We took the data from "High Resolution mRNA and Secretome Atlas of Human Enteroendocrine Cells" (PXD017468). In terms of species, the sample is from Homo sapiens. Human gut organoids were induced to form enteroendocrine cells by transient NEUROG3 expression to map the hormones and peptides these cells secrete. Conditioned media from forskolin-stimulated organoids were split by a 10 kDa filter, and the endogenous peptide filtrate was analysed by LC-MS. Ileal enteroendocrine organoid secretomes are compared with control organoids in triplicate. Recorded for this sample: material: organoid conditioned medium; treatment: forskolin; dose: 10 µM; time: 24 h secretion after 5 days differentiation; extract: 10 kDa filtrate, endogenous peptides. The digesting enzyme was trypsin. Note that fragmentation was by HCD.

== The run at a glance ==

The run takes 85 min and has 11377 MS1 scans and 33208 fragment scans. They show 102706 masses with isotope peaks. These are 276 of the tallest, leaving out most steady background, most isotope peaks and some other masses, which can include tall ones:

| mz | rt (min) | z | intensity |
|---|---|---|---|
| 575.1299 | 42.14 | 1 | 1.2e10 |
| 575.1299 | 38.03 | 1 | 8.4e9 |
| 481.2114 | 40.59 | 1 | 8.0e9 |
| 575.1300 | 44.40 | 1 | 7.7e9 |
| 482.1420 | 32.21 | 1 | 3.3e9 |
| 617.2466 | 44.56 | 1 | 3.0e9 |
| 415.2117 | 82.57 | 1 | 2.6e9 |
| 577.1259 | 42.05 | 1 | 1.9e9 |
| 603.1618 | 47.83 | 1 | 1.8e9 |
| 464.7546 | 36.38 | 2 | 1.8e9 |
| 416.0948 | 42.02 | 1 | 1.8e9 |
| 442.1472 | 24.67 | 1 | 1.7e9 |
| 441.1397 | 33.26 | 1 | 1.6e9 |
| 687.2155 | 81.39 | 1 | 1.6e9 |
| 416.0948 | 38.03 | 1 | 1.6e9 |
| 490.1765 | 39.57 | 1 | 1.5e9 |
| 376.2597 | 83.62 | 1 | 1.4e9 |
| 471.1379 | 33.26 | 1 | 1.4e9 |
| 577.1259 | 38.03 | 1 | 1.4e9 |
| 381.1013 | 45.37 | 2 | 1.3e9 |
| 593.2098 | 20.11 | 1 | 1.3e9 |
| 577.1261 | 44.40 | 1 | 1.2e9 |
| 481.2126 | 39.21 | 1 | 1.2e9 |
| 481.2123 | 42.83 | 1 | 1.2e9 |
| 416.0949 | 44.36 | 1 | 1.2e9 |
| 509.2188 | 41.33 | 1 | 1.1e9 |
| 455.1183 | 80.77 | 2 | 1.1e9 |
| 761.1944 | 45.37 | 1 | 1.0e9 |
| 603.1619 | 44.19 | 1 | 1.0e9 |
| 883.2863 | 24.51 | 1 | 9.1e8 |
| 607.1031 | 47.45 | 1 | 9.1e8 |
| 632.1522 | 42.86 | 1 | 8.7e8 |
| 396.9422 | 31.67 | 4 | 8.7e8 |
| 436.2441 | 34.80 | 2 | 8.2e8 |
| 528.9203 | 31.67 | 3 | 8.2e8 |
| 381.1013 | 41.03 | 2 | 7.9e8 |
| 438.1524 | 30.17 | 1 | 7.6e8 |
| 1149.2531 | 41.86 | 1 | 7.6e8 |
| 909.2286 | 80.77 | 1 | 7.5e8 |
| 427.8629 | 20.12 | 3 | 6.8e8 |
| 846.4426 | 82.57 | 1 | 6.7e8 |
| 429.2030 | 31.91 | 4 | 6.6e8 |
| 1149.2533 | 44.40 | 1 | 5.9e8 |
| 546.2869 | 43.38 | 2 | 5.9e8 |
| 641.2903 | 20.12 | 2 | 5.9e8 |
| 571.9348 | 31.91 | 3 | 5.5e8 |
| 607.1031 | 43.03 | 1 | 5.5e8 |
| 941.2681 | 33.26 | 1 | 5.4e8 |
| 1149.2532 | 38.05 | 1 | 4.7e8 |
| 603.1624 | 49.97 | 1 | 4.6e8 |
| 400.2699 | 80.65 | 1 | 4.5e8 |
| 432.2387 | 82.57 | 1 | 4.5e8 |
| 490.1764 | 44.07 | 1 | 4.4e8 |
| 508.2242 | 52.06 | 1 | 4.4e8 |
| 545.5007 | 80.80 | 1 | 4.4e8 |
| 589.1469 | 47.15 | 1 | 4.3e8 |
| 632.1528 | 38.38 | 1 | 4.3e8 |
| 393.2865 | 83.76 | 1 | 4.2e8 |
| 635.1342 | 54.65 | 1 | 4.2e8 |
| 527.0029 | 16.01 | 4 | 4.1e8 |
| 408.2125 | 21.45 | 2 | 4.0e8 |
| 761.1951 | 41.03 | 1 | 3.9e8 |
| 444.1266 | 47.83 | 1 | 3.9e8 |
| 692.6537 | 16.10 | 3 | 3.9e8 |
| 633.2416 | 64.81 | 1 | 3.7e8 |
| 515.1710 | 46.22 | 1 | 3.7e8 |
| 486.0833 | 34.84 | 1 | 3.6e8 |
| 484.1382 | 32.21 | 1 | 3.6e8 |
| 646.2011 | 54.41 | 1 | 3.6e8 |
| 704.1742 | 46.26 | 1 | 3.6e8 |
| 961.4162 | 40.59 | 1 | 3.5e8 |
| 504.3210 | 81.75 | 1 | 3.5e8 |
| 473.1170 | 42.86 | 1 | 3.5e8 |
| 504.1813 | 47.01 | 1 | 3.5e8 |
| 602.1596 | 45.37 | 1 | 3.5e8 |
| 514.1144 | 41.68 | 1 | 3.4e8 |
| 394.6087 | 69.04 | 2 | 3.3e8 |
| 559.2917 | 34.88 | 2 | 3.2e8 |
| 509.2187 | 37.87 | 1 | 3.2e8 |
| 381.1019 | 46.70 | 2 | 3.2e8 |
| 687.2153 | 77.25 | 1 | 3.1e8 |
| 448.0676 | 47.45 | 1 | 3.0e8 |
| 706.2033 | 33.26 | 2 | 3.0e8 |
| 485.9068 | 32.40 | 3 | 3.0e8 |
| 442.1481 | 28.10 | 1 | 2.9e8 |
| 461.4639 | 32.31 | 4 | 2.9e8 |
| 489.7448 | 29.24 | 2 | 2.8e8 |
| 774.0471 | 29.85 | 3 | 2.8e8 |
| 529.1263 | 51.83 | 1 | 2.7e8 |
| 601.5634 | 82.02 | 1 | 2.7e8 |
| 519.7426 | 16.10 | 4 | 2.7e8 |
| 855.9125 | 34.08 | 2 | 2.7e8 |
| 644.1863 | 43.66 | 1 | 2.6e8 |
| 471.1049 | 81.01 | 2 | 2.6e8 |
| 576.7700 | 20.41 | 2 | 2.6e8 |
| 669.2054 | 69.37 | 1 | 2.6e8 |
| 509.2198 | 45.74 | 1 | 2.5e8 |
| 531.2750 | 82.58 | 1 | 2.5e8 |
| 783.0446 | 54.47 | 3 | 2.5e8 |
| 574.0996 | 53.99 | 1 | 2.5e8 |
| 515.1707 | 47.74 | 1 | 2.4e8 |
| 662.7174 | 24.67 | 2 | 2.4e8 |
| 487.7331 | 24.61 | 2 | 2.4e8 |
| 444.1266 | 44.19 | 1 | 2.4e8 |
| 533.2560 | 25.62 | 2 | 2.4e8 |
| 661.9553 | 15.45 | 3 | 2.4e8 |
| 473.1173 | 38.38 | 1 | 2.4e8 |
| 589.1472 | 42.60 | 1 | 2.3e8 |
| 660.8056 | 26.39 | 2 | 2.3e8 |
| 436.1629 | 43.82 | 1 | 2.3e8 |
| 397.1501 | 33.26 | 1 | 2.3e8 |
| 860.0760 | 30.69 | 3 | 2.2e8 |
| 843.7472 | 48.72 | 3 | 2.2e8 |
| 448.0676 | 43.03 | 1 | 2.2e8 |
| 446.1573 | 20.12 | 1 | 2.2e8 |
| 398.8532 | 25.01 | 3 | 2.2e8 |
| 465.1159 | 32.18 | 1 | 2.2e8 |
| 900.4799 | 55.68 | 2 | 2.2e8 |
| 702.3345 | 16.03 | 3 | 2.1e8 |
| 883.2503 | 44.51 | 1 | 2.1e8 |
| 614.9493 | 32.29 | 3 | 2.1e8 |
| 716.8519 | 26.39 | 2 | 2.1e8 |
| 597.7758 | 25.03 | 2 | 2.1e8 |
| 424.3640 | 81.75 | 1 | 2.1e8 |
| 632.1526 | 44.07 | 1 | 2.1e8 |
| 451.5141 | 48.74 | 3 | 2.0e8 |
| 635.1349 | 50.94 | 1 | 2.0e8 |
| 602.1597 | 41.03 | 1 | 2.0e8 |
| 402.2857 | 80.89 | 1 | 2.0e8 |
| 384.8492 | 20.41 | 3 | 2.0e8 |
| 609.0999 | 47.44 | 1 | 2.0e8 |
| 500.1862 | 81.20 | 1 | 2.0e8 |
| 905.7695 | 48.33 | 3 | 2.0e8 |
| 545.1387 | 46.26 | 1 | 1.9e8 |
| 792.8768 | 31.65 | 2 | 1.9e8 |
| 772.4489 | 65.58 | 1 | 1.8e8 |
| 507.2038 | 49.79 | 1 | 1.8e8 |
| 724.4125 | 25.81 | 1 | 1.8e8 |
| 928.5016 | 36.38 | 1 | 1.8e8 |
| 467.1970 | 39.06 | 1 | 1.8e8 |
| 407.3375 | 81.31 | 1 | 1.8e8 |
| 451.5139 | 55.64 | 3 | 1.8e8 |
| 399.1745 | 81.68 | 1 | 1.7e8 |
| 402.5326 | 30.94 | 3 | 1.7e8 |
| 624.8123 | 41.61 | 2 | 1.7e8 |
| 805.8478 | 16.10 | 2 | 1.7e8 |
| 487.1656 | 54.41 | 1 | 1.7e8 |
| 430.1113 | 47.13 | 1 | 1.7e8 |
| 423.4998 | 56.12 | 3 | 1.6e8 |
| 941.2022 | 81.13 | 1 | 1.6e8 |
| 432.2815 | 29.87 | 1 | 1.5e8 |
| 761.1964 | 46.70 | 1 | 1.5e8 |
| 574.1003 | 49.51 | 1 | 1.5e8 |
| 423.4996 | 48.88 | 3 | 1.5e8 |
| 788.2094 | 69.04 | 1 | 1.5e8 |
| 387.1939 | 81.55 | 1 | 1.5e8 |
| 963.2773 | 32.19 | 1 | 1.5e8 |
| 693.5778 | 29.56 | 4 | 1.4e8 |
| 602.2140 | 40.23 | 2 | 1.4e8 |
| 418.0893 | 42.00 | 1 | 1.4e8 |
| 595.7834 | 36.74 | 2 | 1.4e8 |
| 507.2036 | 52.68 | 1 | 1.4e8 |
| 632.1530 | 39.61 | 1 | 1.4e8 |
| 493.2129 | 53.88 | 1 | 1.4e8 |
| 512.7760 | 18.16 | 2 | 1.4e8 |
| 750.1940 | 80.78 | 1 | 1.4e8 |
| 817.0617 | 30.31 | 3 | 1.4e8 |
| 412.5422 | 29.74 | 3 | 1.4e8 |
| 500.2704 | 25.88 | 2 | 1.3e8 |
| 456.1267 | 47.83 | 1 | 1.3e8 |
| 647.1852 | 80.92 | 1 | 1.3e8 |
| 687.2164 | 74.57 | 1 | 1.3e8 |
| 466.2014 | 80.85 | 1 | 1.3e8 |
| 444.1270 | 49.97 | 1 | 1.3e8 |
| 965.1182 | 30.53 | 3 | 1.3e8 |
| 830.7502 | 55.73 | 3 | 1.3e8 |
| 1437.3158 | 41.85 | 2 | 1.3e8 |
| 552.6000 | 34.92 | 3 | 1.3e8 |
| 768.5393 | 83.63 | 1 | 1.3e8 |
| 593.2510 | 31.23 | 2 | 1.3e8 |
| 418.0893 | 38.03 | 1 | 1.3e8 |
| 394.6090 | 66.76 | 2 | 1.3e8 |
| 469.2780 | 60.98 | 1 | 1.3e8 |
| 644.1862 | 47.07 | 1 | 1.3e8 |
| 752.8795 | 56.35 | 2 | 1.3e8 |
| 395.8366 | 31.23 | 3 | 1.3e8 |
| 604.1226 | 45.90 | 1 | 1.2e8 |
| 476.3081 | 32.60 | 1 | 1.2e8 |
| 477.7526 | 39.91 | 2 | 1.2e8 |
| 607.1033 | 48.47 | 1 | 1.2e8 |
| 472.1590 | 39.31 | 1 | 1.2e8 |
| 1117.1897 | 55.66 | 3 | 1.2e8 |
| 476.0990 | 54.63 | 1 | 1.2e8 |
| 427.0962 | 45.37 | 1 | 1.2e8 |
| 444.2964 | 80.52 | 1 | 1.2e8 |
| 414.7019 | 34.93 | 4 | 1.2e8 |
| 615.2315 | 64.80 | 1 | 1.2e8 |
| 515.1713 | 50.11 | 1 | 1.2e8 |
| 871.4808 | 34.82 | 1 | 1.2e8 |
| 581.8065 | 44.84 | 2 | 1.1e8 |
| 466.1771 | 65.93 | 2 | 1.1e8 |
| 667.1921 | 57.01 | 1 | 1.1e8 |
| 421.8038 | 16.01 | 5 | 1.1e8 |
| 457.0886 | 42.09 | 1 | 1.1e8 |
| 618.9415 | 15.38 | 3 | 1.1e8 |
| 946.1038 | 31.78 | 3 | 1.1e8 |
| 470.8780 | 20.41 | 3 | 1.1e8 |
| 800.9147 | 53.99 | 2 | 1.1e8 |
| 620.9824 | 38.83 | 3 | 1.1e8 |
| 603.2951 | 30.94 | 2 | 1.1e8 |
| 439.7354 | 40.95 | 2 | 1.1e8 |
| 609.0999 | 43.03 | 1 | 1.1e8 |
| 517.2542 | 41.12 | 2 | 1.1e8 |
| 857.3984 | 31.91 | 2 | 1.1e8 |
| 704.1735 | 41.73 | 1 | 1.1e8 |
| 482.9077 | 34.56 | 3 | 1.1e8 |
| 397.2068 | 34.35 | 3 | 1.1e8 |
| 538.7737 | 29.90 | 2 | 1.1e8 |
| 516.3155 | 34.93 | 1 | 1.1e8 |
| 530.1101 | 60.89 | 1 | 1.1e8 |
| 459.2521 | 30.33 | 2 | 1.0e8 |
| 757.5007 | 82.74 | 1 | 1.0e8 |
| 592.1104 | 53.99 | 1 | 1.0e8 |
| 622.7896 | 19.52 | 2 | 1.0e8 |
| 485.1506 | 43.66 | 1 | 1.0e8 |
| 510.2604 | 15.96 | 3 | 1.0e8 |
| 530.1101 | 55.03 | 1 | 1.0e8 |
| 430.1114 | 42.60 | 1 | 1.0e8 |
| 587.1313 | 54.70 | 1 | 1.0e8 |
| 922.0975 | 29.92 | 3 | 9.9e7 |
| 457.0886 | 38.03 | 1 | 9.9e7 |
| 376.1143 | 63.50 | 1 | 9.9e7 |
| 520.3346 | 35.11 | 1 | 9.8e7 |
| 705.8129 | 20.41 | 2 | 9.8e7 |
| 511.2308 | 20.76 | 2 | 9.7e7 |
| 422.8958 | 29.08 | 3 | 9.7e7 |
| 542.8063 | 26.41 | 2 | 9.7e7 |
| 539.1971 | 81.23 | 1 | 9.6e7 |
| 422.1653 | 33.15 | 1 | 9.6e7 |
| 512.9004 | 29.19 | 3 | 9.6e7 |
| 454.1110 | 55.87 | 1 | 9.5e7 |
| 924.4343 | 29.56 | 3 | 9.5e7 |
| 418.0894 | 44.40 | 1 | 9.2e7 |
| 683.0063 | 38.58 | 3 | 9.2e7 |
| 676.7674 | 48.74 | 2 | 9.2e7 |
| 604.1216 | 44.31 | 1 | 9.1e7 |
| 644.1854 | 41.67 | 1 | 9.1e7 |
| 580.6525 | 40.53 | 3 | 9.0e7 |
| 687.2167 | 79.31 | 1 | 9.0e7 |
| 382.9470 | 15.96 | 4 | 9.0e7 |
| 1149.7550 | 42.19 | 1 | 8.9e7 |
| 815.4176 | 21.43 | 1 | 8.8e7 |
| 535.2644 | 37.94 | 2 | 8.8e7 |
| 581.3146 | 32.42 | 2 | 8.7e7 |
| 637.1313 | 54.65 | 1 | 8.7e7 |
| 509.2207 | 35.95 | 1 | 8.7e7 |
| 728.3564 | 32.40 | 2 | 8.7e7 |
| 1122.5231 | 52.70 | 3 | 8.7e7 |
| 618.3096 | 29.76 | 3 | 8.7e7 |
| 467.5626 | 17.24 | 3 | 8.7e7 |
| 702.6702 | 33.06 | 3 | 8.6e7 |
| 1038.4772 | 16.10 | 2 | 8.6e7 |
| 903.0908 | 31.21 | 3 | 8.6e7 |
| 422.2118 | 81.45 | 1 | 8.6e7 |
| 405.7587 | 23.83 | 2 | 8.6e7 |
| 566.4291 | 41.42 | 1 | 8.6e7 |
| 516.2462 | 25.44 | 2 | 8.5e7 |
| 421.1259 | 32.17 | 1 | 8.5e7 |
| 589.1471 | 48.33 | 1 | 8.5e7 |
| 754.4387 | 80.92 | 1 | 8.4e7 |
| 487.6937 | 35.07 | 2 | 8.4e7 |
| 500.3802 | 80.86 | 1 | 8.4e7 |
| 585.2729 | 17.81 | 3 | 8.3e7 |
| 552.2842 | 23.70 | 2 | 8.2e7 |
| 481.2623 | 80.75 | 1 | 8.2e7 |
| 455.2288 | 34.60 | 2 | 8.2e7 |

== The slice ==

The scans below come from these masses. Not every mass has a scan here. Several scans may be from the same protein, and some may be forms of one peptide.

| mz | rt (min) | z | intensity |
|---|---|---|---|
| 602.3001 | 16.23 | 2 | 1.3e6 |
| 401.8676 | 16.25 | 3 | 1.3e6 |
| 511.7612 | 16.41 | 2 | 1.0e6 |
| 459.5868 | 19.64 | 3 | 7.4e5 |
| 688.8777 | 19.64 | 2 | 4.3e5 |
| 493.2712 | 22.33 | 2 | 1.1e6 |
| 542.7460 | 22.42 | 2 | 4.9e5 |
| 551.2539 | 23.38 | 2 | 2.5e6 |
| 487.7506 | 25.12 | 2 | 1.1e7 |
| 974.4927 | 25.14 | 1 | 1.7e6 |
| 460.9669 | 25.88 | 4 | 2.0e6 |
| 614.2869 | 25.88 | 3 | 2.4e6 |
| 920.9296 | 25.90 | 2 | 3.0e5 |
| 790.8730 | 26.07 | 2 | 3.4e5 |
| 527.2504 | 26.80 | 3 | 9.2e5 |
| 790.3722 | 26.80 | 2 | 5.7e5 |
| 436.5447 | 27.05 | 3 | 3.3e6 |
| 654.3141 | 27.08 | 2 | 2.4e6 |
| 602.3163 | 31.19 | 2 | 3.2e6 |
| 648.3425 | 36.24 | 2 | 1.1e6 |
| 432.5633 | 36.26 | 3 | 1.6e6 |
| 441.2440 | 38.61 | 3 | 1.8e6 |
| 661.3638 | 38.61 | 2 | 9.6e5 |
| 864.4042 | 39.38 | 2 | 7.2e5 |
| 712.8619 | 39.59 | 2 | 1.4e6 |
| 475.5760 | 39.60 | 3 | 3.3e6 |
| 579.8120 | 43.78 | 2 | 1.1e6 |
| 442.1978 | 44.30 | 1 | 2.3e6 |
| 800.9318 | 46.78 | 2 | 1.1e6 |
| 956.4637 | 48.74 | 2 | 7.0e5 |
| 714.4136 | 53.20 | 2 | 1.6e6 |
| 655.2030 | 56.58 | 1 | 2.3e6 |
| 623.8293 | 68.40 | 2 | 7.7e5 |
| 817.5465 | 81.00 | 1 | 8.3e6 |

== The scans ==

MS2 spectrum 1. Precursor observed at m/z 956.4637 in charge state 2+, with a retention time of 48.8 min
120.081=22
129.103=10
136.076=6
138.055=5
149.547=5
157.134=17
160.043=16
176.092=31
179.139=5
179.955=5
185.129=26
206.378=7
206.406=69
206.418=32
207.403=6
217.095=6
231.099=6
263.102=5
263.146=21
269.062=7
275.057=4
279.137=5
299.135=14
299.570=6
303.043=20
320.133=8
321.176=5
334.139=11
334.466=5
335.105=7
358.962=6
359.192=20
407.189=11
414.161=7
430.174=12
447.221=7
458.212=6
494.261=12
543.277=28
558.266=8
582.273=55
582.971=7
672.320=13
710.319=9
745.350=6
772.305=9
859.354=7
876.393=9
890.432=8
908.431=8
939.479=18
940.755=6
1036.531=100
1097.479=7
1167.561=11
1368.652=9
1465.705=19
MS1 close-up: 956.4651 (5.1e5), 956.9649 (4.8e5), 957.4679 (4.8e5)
Sequence: LAFDPSNMPPGIEPSPDK [99%]
Protein: Catalase (CAT, P00432, Bos taurus), a common contaminant
Matched peaks: 120.081: F immonium | 129.103: y1-H2O | 157.134: a2 | 185.129: b2 | 299.135: int(PSN) | 334.139: int(AFD) | 359.192: y3 | 414.161: int(DPSN) | 430.174: int(PSNM) | 447.221: b4 | 494.261: int(PPGIE) | 543.277: y5 | 672.320: y6 | 745.350: b7 | 876.393: b8 | 939.479: y9 | 1036.531: y10 | 1368.652: y13 | 1465.705: y14

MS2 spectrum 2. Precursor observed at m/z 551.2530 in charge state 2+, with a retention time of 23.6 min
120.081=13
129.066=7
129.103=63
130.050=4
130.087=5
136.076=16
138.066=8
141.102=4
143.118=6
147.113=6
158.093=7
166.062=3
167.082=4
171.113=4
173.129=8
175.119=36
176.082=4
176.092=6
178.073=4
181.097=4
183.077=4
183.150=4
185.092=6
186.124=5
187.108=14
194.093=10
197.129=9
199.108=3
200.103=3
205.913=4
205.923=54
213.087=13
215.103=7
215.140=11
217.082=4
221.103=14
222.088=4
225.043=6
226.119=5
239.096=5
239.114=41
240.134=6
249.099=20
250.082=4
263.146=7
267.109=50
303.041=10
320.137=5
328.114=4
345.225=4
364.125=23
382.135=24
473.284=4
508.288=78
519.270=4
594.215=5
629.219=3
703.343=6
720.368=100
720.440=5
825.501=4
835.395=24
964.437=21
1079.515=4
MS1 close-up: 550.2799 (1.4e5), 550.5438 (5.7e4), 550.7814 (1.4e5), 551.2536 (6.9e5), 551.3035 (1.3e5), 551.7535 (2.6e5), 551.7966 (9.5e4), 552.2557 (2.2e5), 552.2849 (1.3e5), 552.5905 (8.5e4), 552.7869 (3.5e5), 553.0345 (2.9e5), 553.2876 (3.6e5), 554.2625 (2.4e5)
Sequence: HEDPDYGLR [99%]
Protein: Catalase (CAT, P00432, Bos taurus), a common contaminant
Matched peaks: 136.076: Y immonium | 143.118: int(GL-CO) | 158.093: y1-NH3 | 171.113: int(GL) | 175.119: y1 | 185.092: int(DP-CO) | 213.087: int(DP) | 239.114: a2 | 249.099: b2-H2O | 267.109: b2 | 328.114: int(DPD) | 345.225: y3 | 364.125: b3-H2O | 382.135: b3 | 508.288: y4 | 594.215: b5 | 703.343: y6-NH3 | 720.368: y6 | 835.395: y7 | 964.437: y8

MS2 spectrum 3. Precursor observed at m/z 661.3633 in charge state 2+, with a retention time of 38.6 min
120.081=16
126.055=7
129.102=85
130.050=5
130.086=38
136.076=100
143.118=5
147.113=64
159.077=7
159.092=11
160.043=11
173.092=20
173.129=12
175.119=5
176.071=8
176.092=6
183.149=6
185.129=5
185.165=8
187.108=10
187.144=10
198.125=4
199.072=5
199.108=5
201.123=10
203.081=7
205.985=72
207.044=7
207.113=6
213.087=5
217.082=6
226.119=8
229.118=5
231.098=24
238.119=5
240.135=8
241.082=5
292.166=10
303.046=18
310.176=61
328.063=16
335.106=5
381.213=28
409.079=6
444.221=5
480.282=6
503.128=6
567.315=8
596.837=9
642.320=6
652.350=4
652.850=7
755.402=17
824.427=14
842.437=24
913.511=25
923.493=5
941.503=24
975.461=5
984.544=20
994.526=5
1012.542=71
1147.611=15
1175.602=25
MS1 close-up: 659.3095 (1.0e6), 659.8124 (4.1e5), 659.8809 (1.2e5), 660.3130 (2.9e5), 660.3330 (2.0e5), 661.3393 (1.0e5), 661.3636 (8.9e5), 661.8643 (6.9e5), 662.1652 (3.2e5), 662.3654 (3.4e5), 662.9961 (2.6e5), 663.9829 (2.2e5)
Sequence: EERNLLSVAYK [99%]
Protein: 14-3-3 protein theta (YWHAQ, P27348) (or a close relative)
Matched peaks: 129.102: y1-H2O | 130.086: y1-NH3 | 136.076: Y immonium | 147.113: y1 | 173.129: int(LS-CO) | 187.108: int(SV) | 201.123: int(LS) | 231.098: a2 | 241.082: b2-H2O | 292.166: y2-H2O | 310.176: y2 | 381.213: y3 | 480.282: y4 | 567.315: y5 | 596.837: y10++ | 642.320: b5 | 652.350: prec-H2O++ | 652.850: prec-NH3++ | 755.402: b6 | 824.427: b7-H2O | 842.437: b7 | 913.511: a8 | 923.493: b8-H2O | 941.503: b8 | 984.544: a9 | 994.526: b9-H2O | 1012.542: b9 | 1147.611: a10 | 1175.602: b10

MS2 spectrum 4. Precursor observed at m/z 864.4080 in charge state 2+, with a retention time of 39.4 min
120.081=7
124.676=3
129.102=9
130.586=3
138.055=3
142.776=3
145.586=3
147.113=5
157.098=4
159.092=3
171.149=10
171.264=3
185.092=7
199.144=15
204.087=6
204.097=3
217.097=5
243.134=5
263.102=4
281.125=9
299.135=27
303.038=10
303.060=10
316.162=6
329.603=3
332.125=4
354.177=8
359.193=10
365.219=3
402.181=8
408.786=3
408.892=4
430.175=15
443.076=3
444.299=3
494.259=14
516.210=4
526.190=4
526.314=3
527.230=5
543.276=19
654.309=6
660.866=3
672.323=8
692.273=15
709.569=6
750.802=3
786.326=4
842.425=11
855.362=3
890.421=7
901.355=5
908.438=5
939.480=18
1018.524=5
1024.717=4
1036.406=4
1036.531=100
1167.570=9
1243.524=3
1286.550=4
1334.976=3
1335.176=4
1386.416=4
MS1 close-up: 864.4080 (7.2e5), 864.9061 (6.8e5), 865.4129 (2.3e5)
Compared with scan 1, this peptide measures about 184.11 Da lighter. The peaks in common include that scan's y3, y5, y6, y9 and y10. Shifted by that mass: that scan's b4 to 263.102 (b2 here), b8 to 692.273 (b6 here).
Sequence: FDPSNMPPGIEPSPDK [99%]
Protein: Catalase (CAT, P00432, Bos taurus), a common contaminant
Matched peaks: 120.081: F immonium | 129.102: y1-H2O | 147.113: y1 | 157.098: int(PS-CO) | 185.092: int(PS) | 243.134: int(IE) | 263.102: b2 | 281.125: int(PSN-H2O) | 299.135: int(PSN) | 359.193: y3 | 365.219: int(PPGI) | 430.175: int(PSNM) | 494.259: int(PPGIE) | 527.230: int(PSNMP) | 543.276: y5 | 654.309: y6-H2O | 672.323: y6 | 692.273: b6 | 842.425: y8 | 939.480: y9 | 1018.524: y10-H2O | 1036.531: y10 | 1167.570: y11

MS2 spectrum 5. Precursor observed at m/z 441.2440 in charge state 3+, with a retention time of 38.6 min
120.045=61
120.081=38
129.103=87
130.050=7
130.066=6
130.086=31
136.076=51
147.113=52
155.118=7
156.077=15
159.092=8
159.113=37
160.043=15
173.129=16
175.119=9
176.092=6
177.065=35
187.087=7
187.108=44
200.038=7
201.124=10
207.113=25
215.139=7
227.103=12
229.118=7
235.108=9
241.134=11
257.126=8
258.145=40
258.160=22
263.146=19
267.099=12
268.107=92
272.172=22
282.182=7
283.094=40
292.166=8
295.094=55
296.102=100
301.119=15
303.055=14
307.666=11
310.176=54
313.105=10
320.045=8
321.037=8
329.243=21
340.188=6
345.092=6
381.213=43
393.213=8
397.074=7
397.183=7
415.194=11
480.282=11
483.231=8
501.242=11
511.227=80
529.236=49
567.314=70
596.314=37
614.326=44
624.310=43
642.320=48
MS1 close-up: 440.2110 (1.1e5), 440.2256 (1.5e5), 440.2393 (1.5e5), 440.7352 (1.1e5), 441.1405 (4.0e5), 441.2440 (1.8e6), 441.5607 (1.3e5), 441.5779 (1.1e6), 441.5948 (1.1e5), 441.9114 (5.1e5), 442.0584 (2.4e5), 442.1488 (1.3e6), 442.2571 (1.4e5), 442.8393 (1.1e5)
Same neutral mass as scan 3, at another charge and at about the same time. Recurring here: scan 3's b5, y1, y2, y3, y4 and y5.
Sequence: EERNLLSVAYK [99%]
Protein: 14-3-3 protein theta (YWHAQ, P27348) (or a close relative)
Matched peaks: 129.103: y1-H2O | 130.086: y1-NH3 | 136.076: Y immonium | 147.113: y1 | 258.145: int(SVA) | 292.166: y2-H2O | 310.176: y2 | 381.213: y3 | 397.183: b3-H2O | 415.194: b3 | 480.282: y4 | 501.242: a4 | 511.227: b4-H2O | 529.236: b4 | 567.314: y5 | 614.326: a5 | 624.310: b5-H2O | 642.320: b5

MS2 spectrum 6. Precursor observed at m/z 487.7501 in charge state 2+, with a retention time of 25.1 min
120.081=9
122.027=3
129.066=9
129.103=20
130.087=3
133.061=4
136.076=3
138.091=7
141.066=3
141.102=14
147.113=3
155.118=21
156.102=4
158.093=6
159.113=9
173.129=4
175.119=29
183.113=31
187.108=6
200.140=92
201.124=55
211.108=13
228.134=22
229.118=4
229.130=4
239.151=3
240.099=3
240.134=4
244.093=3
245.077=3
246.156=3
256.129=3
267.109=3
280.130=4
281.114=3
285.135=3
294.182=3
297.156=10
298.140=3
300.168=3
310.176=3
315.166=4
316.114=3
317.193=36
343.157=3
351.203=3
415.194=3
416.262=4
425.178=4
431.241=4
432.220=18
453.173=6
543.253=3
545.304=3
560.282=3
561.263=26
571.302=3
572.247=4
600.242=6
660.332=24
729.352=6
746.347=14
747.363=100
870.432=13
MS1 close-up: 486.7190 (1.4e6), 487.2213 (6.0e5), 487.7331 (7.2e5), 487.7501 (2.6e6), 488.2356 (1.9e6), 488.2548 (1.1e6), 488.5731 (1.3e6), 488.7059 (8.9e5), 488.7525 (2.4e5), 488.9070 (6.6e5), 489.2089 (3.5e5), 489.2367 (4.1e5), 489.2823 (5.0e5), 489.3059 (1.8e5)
Sequence: NLSVEDAAR [99%]
Protein: Catalase (CAT, P00432, Bos taurus), a common contaminant
Matched peaks: 158.093: y1-NH3 | 159.113: int(SV-CO) | 173.129: int(LS-CO) | 175.119: y1 | 183.113: int(LS-H2O) | 187.108: int(SV) | 200.140: a2 | 201.124: int(LS) | 211.108: b2-NH3 | 228.134: b2 | 229.118: int(VE) | 229.130: y2-NH3 | 245.077: int(ED) | 246.156: y2 | 297.156: b3-H2O | 298.140: b3-NH3 | 300.168: y3-NH3 | 315.166: b3 | 316.114: int(EDA) | 317.193: y3 | 415.194: y4-NH3 | 432.220: y4 | 543.253: y5-H2O | 561.263: y5 | 660.332: y6 | 747.363: y7

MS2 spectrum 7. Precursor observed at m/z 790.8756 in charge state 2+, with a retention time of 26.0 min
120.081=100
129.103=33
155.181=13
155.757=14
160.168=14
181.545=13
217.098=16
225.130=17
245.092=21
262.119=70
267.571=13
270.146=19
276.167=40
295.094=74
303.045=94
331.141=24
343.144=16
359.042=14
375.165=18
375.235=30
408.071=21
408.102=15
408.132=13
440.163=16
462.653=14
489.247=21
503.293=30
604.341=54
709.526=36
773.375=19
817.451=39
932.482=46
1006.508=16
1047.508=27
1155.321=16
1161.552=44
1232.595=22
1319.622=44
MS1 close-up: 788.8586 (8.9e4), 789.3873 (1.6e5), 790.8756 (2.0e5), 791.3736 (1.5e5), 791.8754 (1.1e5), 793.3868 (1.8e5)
Sequence: FNSANDDNVTQVRT [99%]
Protein: Catalase (CAT, P00432, Bos taurus), a common contaminant
Matched peaks: 120.081: F immonium | 245.092: b2-NH3 | 262.119: b2 | 276.167: y2 | 331.141: b3-H2O | 375.235: y3 | 503.293: y4 | 604.341: y5 | 817.451: y7 | 932.482: y8 | 1047.508: y9 | 1161.552: y10 | 1232.595: y11 | 1319.622: y12

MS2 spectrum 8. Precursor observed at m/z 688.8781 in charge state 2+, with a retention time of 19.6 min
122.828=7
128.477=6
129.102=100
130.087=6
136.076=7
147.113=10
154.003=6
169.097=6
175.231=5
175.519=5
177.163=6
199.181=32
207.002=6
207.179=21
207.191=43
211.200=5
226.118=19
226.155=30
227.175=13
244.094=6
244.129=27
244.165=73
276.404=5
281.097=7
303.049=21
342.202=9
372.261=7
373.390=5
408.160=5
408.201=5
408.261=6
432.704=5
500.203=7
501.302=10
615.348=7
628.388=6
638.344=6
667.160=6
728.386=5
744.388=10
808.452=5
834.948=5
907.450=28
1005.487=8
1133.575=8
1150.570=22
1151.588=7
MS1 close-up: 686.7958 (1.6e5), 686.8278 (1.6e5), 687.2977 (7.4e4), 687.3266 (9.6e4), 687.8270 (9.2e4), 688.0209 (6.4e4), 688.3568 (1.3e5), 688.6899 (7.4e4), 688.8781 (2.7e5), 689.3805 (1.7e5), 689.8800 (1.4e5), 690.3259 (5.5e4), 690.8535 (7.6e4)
Sequence: LLDKYNEEKPK [99%]
Protein: Catalase (CAT, P00432, Bos taurus), a common contaminant
Matched peaks: 129.102: y1-H2O | 130.087: y1-NH3 | 136.076: Y immonium | 147.113: y1 | 199.181: a2 | 226.155: y2-H2O | 227.175: b2 | 244.165: y2 | 342.202: b3 | 372.261: y3 | 501.302: y4 | 615.348: b5-H2O | 744.388: y6 | 907.450: y7 | 1005.487: b8 | 1133.575: b9 | 1150.570: y9

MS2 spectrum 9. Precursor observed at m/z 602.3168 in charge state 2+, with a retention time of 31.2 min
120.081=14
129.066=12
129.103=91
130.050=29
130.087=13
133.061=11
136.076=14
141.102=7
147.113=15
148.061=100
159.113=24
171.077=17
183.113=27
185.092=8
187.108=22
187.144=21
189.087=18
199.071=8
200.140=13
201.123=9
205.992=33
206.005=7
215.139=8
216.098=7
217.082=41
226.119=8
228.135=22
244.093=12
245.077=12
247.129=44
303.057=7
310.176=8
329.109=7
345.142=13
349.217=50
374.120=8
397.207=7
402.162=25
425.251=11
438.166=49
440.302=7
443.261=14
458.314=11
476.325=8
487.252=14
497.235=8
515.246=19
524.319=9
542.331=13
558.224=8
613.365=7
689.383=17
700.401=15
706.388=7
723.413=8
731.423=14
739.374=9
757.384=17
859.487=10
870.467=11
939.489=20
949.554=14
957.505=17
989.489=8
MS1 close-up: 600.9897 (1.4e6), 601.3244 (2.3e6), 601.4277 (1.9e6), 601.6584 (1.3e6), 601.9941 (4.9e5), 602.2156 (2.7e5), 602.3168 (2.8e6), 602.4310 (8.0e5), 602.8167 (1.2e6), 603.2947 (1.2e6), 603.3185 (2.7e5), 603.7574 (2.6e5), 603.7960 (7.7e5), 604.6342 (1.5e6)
Sequence: TDQGIKNLSVE [99%]
Protein: Catalase (CAT, P00432, Bos taurus), a common contaminant
Matched peaks: 130.050: y1-H2O | 148.061: y1 | 189.087: a2 | 199.071: b2-H2O | 217.082: b2 | 247.129: y2 | 345.142: b3 | 402.162: b4 | 443.261: int(KNLS) | 487.252: a5 | 497.235: b5-H2O | 515.246: b5 | 689.383: y6 | 739.374: b7-H2O | 757.384: b7 | 859.487: y8 | 870.467: b8 | 939.489: b9-H2O | 957.505: b9

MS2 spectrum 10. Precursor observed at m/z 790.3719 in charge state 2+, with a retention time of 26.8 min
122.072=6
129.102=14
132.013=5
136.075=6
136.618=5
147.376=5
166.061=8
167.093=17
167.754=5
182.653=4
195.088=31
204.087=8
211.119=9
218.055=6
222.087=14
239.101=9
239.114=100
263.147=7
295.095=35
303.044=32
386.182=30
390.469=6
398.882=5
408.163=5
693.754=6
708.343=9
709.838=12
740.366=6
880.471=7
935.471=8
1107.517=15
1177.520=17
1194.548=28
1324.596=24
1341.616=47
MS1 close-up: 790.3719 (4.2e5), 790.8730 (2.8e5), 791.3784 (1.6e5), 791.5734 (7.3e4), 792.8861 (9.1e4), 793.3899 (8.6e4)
Sequence: THFSGDVQRFNSAN [90%]
Protein: Catalase (CAT, P00432, Bos taurus), a common contaminant
Matched peaks: 211.119: a2 | 239.114: b2 | 386.182: b3 | 708.343: y6 | 935.471: y8 | 1107.517: y10 | 1177.520: y11-NH3 | 1194.548: y11 | 1324.596: y12-NH3 | 1341.616: y12

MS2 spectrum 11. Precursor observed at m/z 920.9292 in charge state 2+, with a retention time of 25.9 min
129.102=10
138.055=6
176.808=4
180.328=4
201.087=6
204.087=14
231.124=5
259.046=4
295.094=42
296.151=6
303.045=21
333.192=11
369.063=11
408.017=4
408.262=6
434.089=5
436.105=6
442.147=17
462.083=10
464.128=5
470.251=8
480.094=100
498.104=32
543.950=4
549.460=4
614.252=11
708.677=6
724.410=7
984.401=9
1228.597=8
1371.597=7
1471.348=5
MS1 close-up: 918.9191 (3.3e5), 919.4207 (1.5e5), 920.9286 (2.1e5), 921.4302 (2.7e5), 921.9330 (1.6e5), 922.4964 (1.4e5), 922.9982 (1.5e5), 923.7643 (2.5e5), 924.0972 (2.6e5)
Sequence: (ac)-ADNRDPASDQMKHWK [30%] or anything else [70%]
Protein: Catalase (CAT, P00432, Bos taurus), a common contaminant, if the peptide is right
Matched peaks: 129.102: y1-H2O | 201.087: a2 | 333.192: y2 | 470.251: y3 | 614.252: b5 | 984.401: b9 | 1371.597: b12

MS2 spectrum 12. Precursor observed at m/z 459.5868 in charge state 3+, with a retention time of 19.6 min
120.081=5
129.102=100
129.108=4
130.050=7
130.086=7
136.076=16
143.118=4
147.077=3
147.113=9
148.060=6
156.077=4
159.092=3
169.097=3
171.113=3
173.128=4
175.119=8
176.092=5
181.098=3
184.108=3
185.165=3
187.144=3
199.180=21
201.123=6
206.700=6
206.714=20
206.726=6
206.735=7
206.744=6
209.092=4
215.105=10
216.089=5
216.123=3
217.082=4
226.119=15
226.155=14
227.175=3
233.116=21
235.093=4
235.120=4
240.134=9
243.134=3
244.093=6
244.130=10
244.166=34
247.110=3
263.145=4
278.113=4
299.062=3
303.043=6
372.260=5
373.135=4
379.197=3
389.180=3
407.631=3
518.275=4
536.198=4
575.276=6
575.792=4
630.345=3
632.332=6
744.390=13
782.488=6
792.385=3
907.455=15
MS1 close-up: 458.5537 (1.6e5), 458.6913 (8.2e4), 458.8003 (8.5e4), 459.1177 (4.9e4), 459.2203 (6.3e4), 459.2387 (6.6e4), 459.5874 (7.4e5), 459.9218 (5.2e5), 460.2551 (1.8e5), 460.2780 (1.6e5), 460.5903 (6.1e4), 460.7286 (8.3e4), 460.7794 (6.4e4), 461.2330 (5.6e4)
Same neutral mass as scan 8, at another charge and at about the same time. Recurring here: scan 8's b2, y1, y2, y3, y6 and y7.
Sequence: LLDKYNEEKPK [99%]
Protein: Catalase (CAT, P00432, Bos taurus), a common contaminant
Matched peaks: 129.102: y1-H2O | 130.086: y1-NH3 | 136.076: Y immonium | 147.113: y1 | 199.180: a2 | 226.155: y2-H2O | 227.175: b2 | 244.166: y2 | 372.260: y3 | 373.135: int(NEE) | 518.275: y8++ | 536.198: int(YNEE) | 575.792: y9++ | 630.345: y5 | 632.332: y10++ | 744.390: y6 | 907.455: y7

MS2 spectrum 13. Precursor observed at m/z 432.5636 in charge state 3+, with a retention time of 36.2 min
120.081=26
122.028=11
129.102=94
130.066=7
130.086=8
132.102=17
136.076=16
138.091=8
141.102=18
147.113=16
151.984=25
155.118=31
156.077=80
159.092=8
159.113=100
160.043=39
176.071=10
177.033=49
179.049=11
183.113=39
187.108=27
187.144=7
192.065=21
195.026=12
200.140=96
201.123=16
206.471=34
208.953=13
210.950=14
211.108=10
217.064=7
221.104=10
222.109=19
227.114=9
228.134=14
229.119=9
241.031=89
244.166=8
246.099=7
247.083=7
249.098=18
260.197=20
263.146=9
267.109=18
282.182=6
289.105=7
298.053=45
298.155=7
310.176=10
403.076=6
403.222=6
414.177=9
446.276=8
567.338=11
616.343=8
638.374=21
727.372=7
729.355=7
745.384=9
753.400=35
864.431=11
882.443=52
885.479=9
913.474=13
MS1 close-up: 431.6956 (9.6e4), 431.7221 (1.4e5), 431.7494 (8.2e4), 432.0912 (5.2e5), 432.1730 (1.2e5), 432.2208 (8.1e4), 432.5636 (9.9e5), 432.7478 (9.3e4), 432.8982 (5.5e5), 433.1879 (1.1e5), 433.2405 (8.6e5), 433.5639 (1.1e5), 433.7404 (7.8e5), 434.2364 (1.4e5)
Against scan 6, this peptide measures about 321.18 Da heavier. Shared peaks include that scan's b2. Moved by the same mass: scan 6's y2 to 567.338 (y5 here), y3 to 638.374 (y6 here), y4 to 753.400 (y7 here), y5 to 882.443 (y8 here).
Sequence: NLSVEDAARLAH [99%]
Protein: Catalase (CAT, P00432, Bos taurus), a common contaminant
Matched peaks: 156.077: y1 | 200.140: a2 | 211.108: b2-NH3 | 227.114: y2 | 228.134: b2 | 567.338: y5 | 638.374: y6 | 753.400: y7 | 864.431: y8-H2O | 882.443: y8

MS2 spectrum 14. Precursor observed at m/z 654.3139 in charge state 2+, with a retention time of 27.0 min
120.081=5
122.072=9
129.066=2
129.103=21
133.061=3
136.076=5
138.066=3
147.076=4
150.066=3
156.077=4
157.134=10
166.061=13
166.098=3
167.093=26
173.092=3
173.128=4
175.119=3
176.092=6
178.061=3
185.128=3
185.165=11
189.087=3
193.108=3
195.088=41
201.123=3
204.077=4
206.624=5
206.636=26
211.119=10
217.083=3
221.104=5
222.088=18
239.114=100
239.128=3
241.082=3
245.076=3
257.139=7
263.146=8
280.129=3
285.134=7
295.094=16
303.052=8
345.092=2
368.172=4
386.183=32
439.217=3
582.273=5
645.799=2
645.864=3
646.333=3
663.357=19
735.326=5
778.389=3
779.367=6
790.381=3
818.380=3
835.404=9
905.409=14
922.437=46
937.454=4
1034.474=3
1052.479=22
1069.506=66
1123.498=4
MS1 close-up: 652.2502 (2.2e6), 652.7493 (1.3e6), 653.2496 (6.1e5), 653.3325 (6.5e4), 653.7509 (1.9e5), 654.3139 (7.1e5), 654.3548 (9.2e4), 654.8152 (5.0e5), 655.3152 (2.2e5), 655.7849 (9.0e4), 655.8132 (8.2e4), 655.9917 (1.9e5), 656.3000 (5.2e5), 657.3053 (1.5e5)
Relative to scan 10, this peptide measures about 272.12 Da lighter. Recurring here: that scan's b2 and b3. Shifted by that mass: scan 10's y8 to 663.357 (y5 here), y10 to 835.404 (y7 here), y11 to 922.437 (y8 here), y12 to 1069.506 (y9 here).
Sequence: THFSGDVQRFN [99%]
Protein: Catalase (CAT, P00432, Bos taurus), a common contaminant
Matched peaks: 120.081: F immonium | 133.061: y1 | 211.119: a2 | 221.104: b2-H2O | 239.114: b2 | 257.139: int(HF-CO) | 280.129: y2 | 285.134: int(HF) | 368.172: b3-H2O | 386.183: b3 | 645.799: prec-NH3++ | 646.333: y5-NH3 | 663.357: y5 | 778.389: y6 | 818.380: y7-NH3 | 835.404: y7 | 905.409: y8-NH3 | 922.437: y8 | 1052.479: y9-NH3 | 1069.506: y9

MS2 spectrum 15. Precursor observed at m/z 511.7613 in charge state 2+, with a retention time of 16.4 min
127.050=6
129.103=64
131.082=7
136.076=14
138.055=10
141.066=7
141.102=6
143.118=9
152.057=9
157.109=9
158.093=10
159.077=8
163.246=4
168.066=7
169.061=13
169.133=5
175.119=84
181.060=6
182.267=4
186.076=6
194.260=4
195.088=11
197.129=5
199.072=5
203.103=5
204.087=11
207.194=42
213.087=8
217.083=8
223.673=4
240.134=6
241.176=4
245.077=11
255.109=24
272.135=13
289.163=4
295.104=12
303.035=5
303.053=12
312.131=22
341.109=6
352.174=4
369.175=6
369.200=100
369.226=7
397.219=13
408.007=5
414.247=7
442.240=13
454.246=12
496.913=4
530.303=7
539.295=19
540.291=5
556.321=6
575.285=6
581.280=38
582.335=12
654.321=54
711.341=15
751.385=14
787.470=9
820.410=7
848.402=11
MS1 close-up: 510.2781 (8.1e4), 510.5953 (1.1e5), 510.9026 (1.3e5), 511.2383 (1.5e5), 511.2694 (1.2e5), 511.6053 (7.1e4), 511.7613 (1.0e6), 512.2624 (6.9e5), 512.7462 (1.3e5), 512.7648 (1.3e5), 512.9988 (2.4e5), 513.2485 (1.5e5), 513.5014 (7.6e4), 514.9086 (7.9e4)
Sequence: DRGIPDGHR [99%]
Protein: Catalase (CAT, P00432, Bos taurus), a common contaminant
Matched peaks: 157.109: y1-H2O | 158.093: y1-NH3 | 175.119: y1 | 195.088: int(GH) | 213.087: int(PD) | 255.109: b2-NH3 | 272.135: b2 | 312.131: b3-NH3 | 352.174: y3-NH3 | 369.200: y3 | 414.247: a4 | 442.240: b4 | 454.246: y8++ | 539.295: b5 | 581.280: y5 | 654.321: b6 | 711.341: b7 | 751.385: y7 | 820.410: a8 | 848.402: b8

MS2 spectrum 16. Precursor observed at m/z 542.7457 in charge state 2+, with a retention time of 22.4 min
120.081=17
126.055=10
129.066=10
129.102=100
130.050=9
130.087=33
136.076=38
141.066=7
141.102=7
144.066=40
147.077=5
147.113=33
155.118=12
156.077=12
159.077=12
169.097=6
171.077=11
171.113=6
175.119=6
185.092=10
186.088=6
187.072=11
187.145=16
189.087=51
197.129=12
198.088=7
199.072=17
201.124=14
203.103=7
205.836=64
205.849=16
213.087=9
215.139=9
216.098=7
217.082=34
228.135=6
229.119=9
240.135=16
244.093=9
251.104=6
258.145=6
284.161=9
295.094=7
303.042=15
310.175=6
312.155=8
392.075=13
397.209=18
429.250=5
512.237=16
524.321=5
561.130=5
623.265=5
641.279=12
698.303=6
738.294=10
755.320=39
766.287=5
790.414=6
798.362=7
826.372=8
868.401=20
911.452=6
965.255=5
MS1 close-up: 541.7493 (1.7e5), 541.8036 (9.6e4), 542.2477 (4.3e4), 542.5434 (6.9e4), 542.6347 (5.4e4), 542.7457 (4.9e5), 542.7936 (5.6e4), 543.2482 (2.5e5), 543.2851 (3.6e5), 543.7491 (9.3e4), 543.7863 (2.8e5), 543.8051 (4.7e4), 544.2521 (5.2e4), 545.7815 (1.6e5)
Sequence: DTLNEDSYK [99%]
Protein: 14-3-3 protein theta (YWHAQ, P27348) (or a close relative)
Matched peaks: 129.102: y1-H2O | 130.087: y1-NH3 | 136.076: Y immonium | 147.113: y1 | 189.087: a2 | 199.072: b2-H2O | 217.082: b2 | 310.175: y2 | 312.155: b3-H2O | 397.209: y3 | 512.237: y4 | 623.265: y5-H2O | 641.279: y5 | 738.294: y6-NH3 | 755.320: y6 | 868.401: y7

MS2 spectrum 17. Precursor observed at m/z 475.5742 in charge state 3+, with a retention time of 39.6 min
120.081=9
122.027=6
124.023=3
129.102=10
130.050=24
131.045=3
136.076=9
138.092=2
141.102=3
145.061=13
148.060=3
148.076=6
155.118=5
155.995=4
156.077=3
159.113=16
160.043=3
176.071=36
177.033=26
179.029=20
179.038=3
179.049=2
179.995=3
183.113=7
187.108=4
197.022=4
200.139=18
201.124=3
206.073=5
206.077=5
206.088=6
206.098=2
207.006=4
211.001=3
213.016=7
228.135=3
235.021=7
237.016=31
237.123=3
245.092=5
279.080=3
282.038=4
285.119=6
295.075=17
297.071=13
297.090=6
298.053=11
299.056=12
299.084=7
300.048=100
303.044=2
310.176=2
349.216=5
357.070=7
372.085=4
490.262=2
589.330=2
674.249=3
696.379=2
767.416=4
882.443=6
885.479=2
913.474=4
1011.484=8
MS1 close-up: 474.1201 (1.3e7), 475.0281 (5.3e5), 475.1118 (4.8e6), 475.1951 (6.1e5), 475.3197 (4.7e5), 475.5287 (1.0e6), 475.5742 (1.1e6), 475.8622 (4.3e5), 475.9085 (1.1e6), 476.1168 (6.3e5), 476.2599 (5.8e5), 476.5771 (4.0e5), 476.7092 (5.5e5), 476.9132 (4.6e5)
Against scan 13, the neutral mass is about 129.03 Da heavier. Recurring here: scan 13's b2. Shifted by that mass: that scan's y5 to 696.379 (y6 here), y6 to 767.416 (y7 here), y7 to 882.443 (y8 here), y8 to 1011.484 (y9 here).
Sequence: NLSVEDAARLAHE [85%] or anything else [15%]
Protein: Catalase (CAT, P00432, Bos taurus), a common contaminant
Matched peaks: 130.050: y1-H2O | 148.060: y1 | 200.139: a2 | 228.135: b2 | 285.119: y2 | 696.379: y6 | 767.416: y7 | 882.443: y8 | 1011.484: y9

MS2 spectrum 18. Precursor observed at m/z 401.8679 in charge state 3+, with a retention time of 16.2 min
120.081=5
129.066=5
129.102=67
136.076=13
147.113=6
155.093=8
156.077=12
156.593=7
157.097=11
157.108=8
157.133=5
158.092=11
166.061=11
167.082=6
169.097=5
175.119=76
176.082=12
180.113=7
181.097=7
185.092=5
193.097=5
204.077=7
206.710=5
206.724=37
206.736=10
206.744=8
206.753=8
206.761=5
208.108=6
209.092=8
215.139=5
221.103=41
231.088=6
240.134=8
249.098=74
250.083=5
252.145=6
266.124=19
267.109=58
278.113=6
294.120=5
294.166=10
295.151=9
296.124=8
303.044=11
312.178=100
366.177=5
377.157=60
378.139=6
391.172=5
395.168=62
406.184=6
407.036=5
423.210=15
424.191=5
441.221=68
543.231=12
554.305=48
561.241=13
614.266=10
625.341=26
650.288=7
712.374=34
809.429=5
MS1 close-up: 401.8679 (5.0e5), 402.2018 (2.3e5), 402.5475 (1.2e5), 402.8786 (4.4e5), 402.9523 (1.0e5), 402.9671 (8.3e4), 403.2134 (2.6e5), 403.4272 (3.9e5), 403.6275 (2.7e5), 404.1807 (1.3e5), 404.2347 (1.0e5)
Sequence: EHQPSALEHR [99%]
Protein: Catalase (CAT, P00432, Bos taurus), a common contaminant
Matched peaks: 156.593: y2++ | 157.097: int(PS-CO) | 157.108: y1-H2O | 158.092: y1-NH3 | 167.082: int(PS-H2O) | 175.119: y1 | 185.092: int(PS) | 249.098: b2-H2O | 266.124: int(HQ) | 267.109: b2 | 294.166: y2-H2O | 295.151: y2-NH3 | 312.178: y2 | 377.157: b3-H2O | 378.139: b3-NH3 | 395.168: b3 | 423.210: y3-H2O | 424.191: y3-NH3 | 441.221: y3 | 554.305: y4 | 561.241: b5-H2O | 625.341: y5 | 650.288: b6 | 712.374: y6 | 809.429: y7

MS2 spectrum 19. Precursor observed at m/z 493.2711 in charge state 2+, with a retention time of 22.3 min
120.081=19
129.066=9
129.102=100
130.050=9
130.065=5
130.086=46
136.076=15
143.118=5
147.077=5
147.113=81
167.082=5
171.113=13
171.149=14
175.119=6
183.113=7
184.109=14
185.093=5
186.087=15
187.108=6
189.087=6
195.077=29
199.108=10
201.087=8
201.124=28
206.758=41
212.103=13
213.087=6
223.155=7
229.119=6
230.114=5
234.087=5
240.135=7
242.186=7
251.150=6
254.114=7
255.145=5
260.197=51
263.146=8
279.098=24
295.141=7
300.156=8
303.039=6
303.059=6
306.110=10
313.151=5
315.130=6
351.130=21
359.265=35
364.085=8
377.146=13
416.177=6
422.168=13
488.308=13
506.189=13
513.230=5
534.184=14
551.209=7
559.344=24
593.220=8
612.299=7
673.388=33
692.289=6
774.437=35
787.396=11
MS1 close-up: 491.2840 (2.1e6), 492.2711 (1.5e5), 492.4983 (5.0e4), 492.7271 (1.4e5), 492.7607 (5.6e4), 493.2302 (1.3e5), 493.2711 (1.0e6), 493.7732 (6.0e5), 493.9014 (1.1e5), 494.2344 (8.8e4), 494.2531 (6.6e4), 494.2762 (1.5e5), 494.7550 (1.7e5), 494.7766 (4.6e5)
Sequence: NPTNAEVLK [99%]
Protein: Myosin light polypeptide 6 (MYL6, P60660) (or a close relative)
Matched peaks: 129.102: y1-H2O | 130.086: y1-NH3 | 147.113: y1 | 184.109: a2 | 195.077: b2-NH3 | 212.103: b2 | 242.186: y2-H2O | 260.197: y2 | 295.141: b3-H2O | 300.156: int(AEV) | 313.151: b3 | 315.130: int(NAE) | 359.265: y3 | 416.177: int(TNAE) | 488.308: y4 | 513.230: int(PTNAE) | 559.344: y5 | 612.299: int(PTNAEV) | 673.388: y6 | 774.437: y7

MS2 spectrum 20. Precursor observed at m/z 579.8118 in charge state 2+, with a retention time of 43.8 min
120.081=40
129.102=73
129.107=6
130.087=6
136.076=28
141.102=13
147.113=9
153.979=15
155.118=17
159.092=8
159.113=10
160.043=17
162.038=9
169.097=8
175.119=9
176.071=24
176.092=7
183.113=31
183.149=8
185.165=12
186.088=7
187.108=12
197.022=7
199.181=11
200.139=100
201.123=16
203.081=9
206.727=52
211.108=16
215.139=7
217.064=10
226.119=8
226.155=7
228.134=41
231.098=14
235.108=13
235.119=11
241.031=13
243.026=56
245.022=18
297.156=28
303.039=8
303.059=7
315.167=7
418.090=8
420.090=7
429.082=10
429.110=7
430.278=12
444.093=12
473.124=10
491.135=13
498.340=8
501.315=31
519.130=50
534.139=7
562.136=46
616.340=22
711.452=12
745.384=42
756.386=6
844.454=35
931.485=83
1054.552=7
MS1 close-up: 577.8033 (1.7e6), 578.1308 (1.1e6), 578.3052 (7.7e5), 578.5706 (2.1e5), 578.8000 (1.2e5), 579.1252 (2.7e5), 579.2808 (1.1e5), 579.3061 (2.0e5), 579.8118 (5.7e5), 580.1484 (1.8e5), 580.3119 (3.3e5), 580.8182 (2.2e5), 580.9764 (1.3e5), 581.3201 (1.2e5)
Compared with scan 13, this peptide measures about 137.06 Da lighter. Shared peaks include scan 13's b2. Moved by the same mass: scan 13's y5 to 430.278 (y4 here), y6 to 501.315 (y5 here), y7 to 616.340 (y6 here), y8 to 745.384 (y7 here).
Sequence: NLSVEDAARLA [99%]
Protein: Catalase (CAT, P00432, Bos taurus), a common contaminant
Matched peaks: 200.139: a2 | 211.108: b2-NH3 | 228.134: b2 | 297.156: b3-H2O | 315.167: b3 | 430.278: y4 | 501.315: y5 | 616.340: y6 | 745.384: y7 | 844.454: y8 | 931.485: y9

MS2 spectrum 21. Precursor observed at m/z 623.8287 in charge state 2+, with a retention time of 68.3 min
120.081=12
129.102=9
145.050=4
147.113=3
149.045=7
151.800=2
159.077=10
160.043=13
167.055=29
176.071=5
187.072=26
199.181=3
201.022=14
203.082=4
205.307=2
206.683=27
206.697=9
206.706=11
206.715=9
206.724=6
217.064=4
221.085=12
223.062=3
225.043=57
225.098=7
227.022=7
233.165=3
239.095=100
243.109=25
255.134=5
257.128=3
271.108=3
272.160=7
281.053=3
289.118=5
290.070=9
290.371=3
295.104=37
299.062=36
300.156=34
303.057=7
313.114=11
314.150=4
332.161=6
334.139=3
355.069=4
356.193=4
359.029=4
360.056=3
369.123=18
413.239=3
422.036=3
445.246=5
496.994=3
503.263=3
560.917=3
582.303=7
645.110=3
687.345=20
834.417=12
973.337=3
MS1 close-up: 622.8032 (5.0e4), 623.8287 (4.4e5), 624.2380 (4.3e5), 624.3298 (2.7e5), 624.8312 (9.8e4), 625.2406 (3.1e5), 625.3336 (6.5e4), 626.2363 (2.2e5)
Sequence: DALLFPSFIHS [99%]
Protein: Catalase (CAT, P00432, Bos taurus), a common contaminant
Matched peaks: 120.081: F immonium | 159.077: a2 | 187.072: b2 | 225.098: y2-H2O | 243.109: y2 | 272.160: a3 | 300.156: b3 | 314.150: int(FPS-H2O) | 332.161: int(FPS) | 356.193: y3 | 413.239: b4 | 445.246: int(LFPS) | 503.263: y4 | 582.303: int(PSFIH) | 687.345: y6 | 834.417: y7

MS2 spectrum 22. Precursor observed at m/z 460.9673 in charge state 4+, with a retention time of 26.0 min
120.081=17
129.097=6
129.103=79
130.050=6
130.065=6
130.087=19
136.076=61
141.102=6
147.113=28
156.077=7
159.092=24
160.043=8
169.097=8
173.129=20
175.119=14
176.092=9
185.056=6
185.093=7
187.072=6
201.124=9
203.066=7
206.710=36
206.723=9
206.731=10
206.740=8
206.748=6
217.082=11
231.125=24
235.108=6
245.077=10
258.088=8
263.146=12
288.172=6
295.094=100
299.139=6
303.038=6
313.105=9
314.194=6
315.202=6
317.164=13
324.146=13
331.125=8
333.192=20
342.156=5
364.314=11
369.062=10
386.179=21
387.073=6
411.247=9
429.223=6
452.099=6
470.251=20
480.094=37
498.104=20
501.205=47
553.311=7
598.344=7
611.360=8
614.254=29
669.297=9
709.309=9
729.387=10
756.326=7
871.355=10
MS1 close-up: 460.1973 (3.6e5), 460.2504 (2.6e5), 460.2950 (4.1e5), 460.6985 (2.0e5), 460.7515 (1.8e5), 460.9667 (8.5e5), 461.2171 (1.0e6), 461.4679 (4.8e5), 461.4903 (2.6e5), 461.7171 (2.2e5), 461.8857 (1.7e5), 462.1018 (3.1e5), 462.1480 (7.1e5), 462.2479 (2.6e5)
Sequence: (ac)-ADNRDPASDQMKHWK [99%]
Protein: Catalase (CAT, P00432, Bos taurus), a common contaminant
Matched peaks: 129.103: y1-H2O | 130.087: y1-NH3 | 147.113: y1 | 159.092: W immonium | 333.192: y2 | 429.223: y6++ | 470.251: y3 | 598.344: y4 | 614.254: b5 | 729.387: y5

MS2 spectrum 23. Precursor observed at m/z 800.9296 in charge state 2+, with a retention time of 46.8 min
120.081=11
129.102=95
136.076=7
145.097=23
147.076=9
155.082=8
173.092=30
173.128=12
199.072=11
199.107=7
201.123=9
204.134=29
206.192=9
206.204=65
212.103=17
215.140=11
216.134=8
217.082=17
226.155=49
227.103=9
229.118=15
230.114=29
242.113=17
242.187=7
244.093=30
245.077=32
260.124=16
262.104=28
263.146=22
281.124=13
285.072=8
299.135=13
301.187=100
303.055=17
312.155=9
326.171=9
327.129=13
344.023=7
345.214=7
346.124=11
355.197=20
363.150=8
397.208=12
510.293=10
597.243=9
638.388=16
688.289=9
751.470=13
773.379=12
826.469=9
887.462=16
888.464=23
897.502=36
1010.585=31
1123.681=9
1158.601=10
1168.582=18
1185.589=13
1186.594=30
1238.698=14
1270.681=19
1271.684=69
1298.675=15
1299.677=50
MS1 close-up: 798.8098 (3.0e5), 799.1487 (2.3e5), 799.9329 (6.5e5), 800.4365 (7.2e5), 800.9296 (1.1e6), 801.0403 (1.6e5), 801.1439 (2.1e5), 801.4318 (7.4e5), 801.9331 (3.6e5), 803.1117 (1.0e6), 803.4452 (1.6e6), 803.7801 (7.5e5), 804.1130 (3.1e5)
Sequence: TASIKPEVALLDTQD [99%]
Protein: Importin-5 (IPO5, O00410)
Matched peaks: 145.097: a2 | 155.082: b2-H2O | 173.092: b2 | 242.113: b3-H2O | 244.093: y2-H2O | 245.077: y2-NH3 | 260.124: b3 | 262.104: y2 | 326.171: int(PEV) | 346.124: y3-NH3 | 355.197: b4-H2O | 363.150: y3 | 397.208: int(PEVA) | 510.293: int(PEVAL) | 826.469: b8 | 897.502: b9 | 1010.585: b10 | 1123.681: b11 | 1238.698: b12

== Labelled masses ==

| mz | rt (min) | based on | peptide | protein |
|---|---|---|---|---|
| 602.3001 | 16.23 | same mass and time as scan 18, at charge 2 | EHQPSALEHR | CAT of Bos taurus, a contaminant |
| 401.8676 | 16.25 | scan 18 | EHQPSALEHR | CAT of Bos taurus, a contaminant |
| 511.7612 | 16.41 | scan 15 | DRGIPDGHR | CAT of Bos taurus, a contaminant |
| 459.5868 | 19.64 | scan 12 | LLDKYNEEKPK | CAT of Bos taurus, a contaminant |
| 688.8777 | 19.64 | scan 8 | LLDKYNEEKPK | CAT of Bos taurus, a contaminant |
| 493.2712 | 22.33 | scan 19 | NPTNAEVLK | MYL6 (or a close relative) |
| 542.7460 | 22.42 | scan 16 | DTLNEDSYK | YWHAQ (or a close relative) |
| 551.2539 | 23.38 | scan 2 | HEDPDYGLR | CAT of Bos taurus, a contaminant |
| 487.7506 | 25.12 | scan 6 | NLSVEDAAR | CAT of Bos taurus, a contaminant |
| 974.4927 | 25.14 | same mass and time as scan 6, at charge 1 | NLSVEDAAR | CAT of Bos taurus, a contaminant |
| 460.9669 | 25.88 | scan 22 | (ac)-ADNRDPASDQMKHWK | CAT of Bos taurus, a contaminant |
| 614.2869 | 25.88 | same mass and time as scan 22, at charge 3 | (ac)-ADNRDPASDQMKHWK | CAT of Bos taurus, a contaminant |
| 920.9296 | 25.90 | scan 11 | (ac)-ADNRDPASDQMKHWK (only a guess) | CAT of Bos taurus, a contaminant, if the peptide is right |
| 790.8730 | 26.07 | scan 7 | FNSANDDNVTQVRT | CAT of Bos taurus, a contaminant |
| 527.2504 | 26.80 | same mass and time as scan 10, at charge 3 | THFSGDVQRFNSAN | CAT of Bos taurus, a contaminant |
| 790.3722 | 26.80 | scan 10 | THFSGDVQRFNSAN | CAT of Bos taurus, a contaminant |
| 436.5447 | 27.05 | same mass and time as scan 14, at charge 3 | THFSGDVQRFN | CAT of Bos taurus, a contaminant |
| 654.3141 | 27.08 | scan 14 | THFSGDVQRFN | CAT of Bos taurus, a contaminant |
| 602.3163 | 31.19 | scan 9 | TDQGIKNLSVE | CAT of Bos taurus, a contaminant |
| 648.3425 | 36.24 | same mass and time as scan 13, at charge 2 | NLSVEDAARLAH | CAT of Bos taurus, a contaminant |
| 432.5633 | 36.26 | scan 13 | NLSVEDAARLAH | CAT of Bos taurus, a contaminant |
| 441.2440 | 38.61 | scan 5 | EERNLLSVAYK | YWHAQ (or a close relative) |
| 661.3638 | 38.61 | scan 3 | EERNLLSVAYK | YWHAQ (or a close relative) |
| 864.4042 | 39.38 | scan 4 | FDPSNMPPGIEPSPDK | CAT of Bos taurus, a contaminant |
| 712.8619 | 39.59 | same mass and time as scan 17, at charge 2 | NLSVEDAARLAHE | CAT of Bos taurus, a contaminant |
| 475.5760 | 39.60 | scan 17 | NLSVEDAARLAHE | CAT of Bos taurus, a contaminant |
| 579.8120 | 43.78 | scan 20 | NLSVEDAARLA | CAT of Bos taurus, a contaminant |
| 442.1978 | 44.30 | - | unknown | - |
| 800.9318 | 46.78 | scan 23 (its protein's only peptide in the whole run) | TASIKPEVALLDTQD | IPO5 (rests on one peptide) |
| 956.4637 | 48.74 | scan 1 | LAFDPSNMPPGIEPSPDK | CAT of Bos taurus, a contaminant |
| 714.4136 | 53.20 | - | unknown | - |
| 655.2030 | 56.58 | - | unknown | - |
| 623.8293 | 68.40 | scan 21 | DALLFPSFIHS | CAT of Bos taurus, a contaminant |
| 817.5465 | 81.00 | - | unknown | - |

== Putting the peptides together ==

- Scans 1, 2, 4, 6, 7, 8, 9, 10, 12, 13, 14, 15, 17, 18, 20, 21 and 22: 16 peptides of Catalase (CAT, P00432, Bos taurus), a common contaminant. These scans cover residues 2-16, 157-167, 202-210, 238-263, 332-349, 413-445 and 496-506 of its 527 residues. Scan 11 may belong here too.
- Scans 3, 5 and 16: 2 peptides of 14-3-3 protein theta (YWHAQ, P27348). These scans cover residues 39-49 and 204-212 of its 245 residues. Each could also come from a close relative.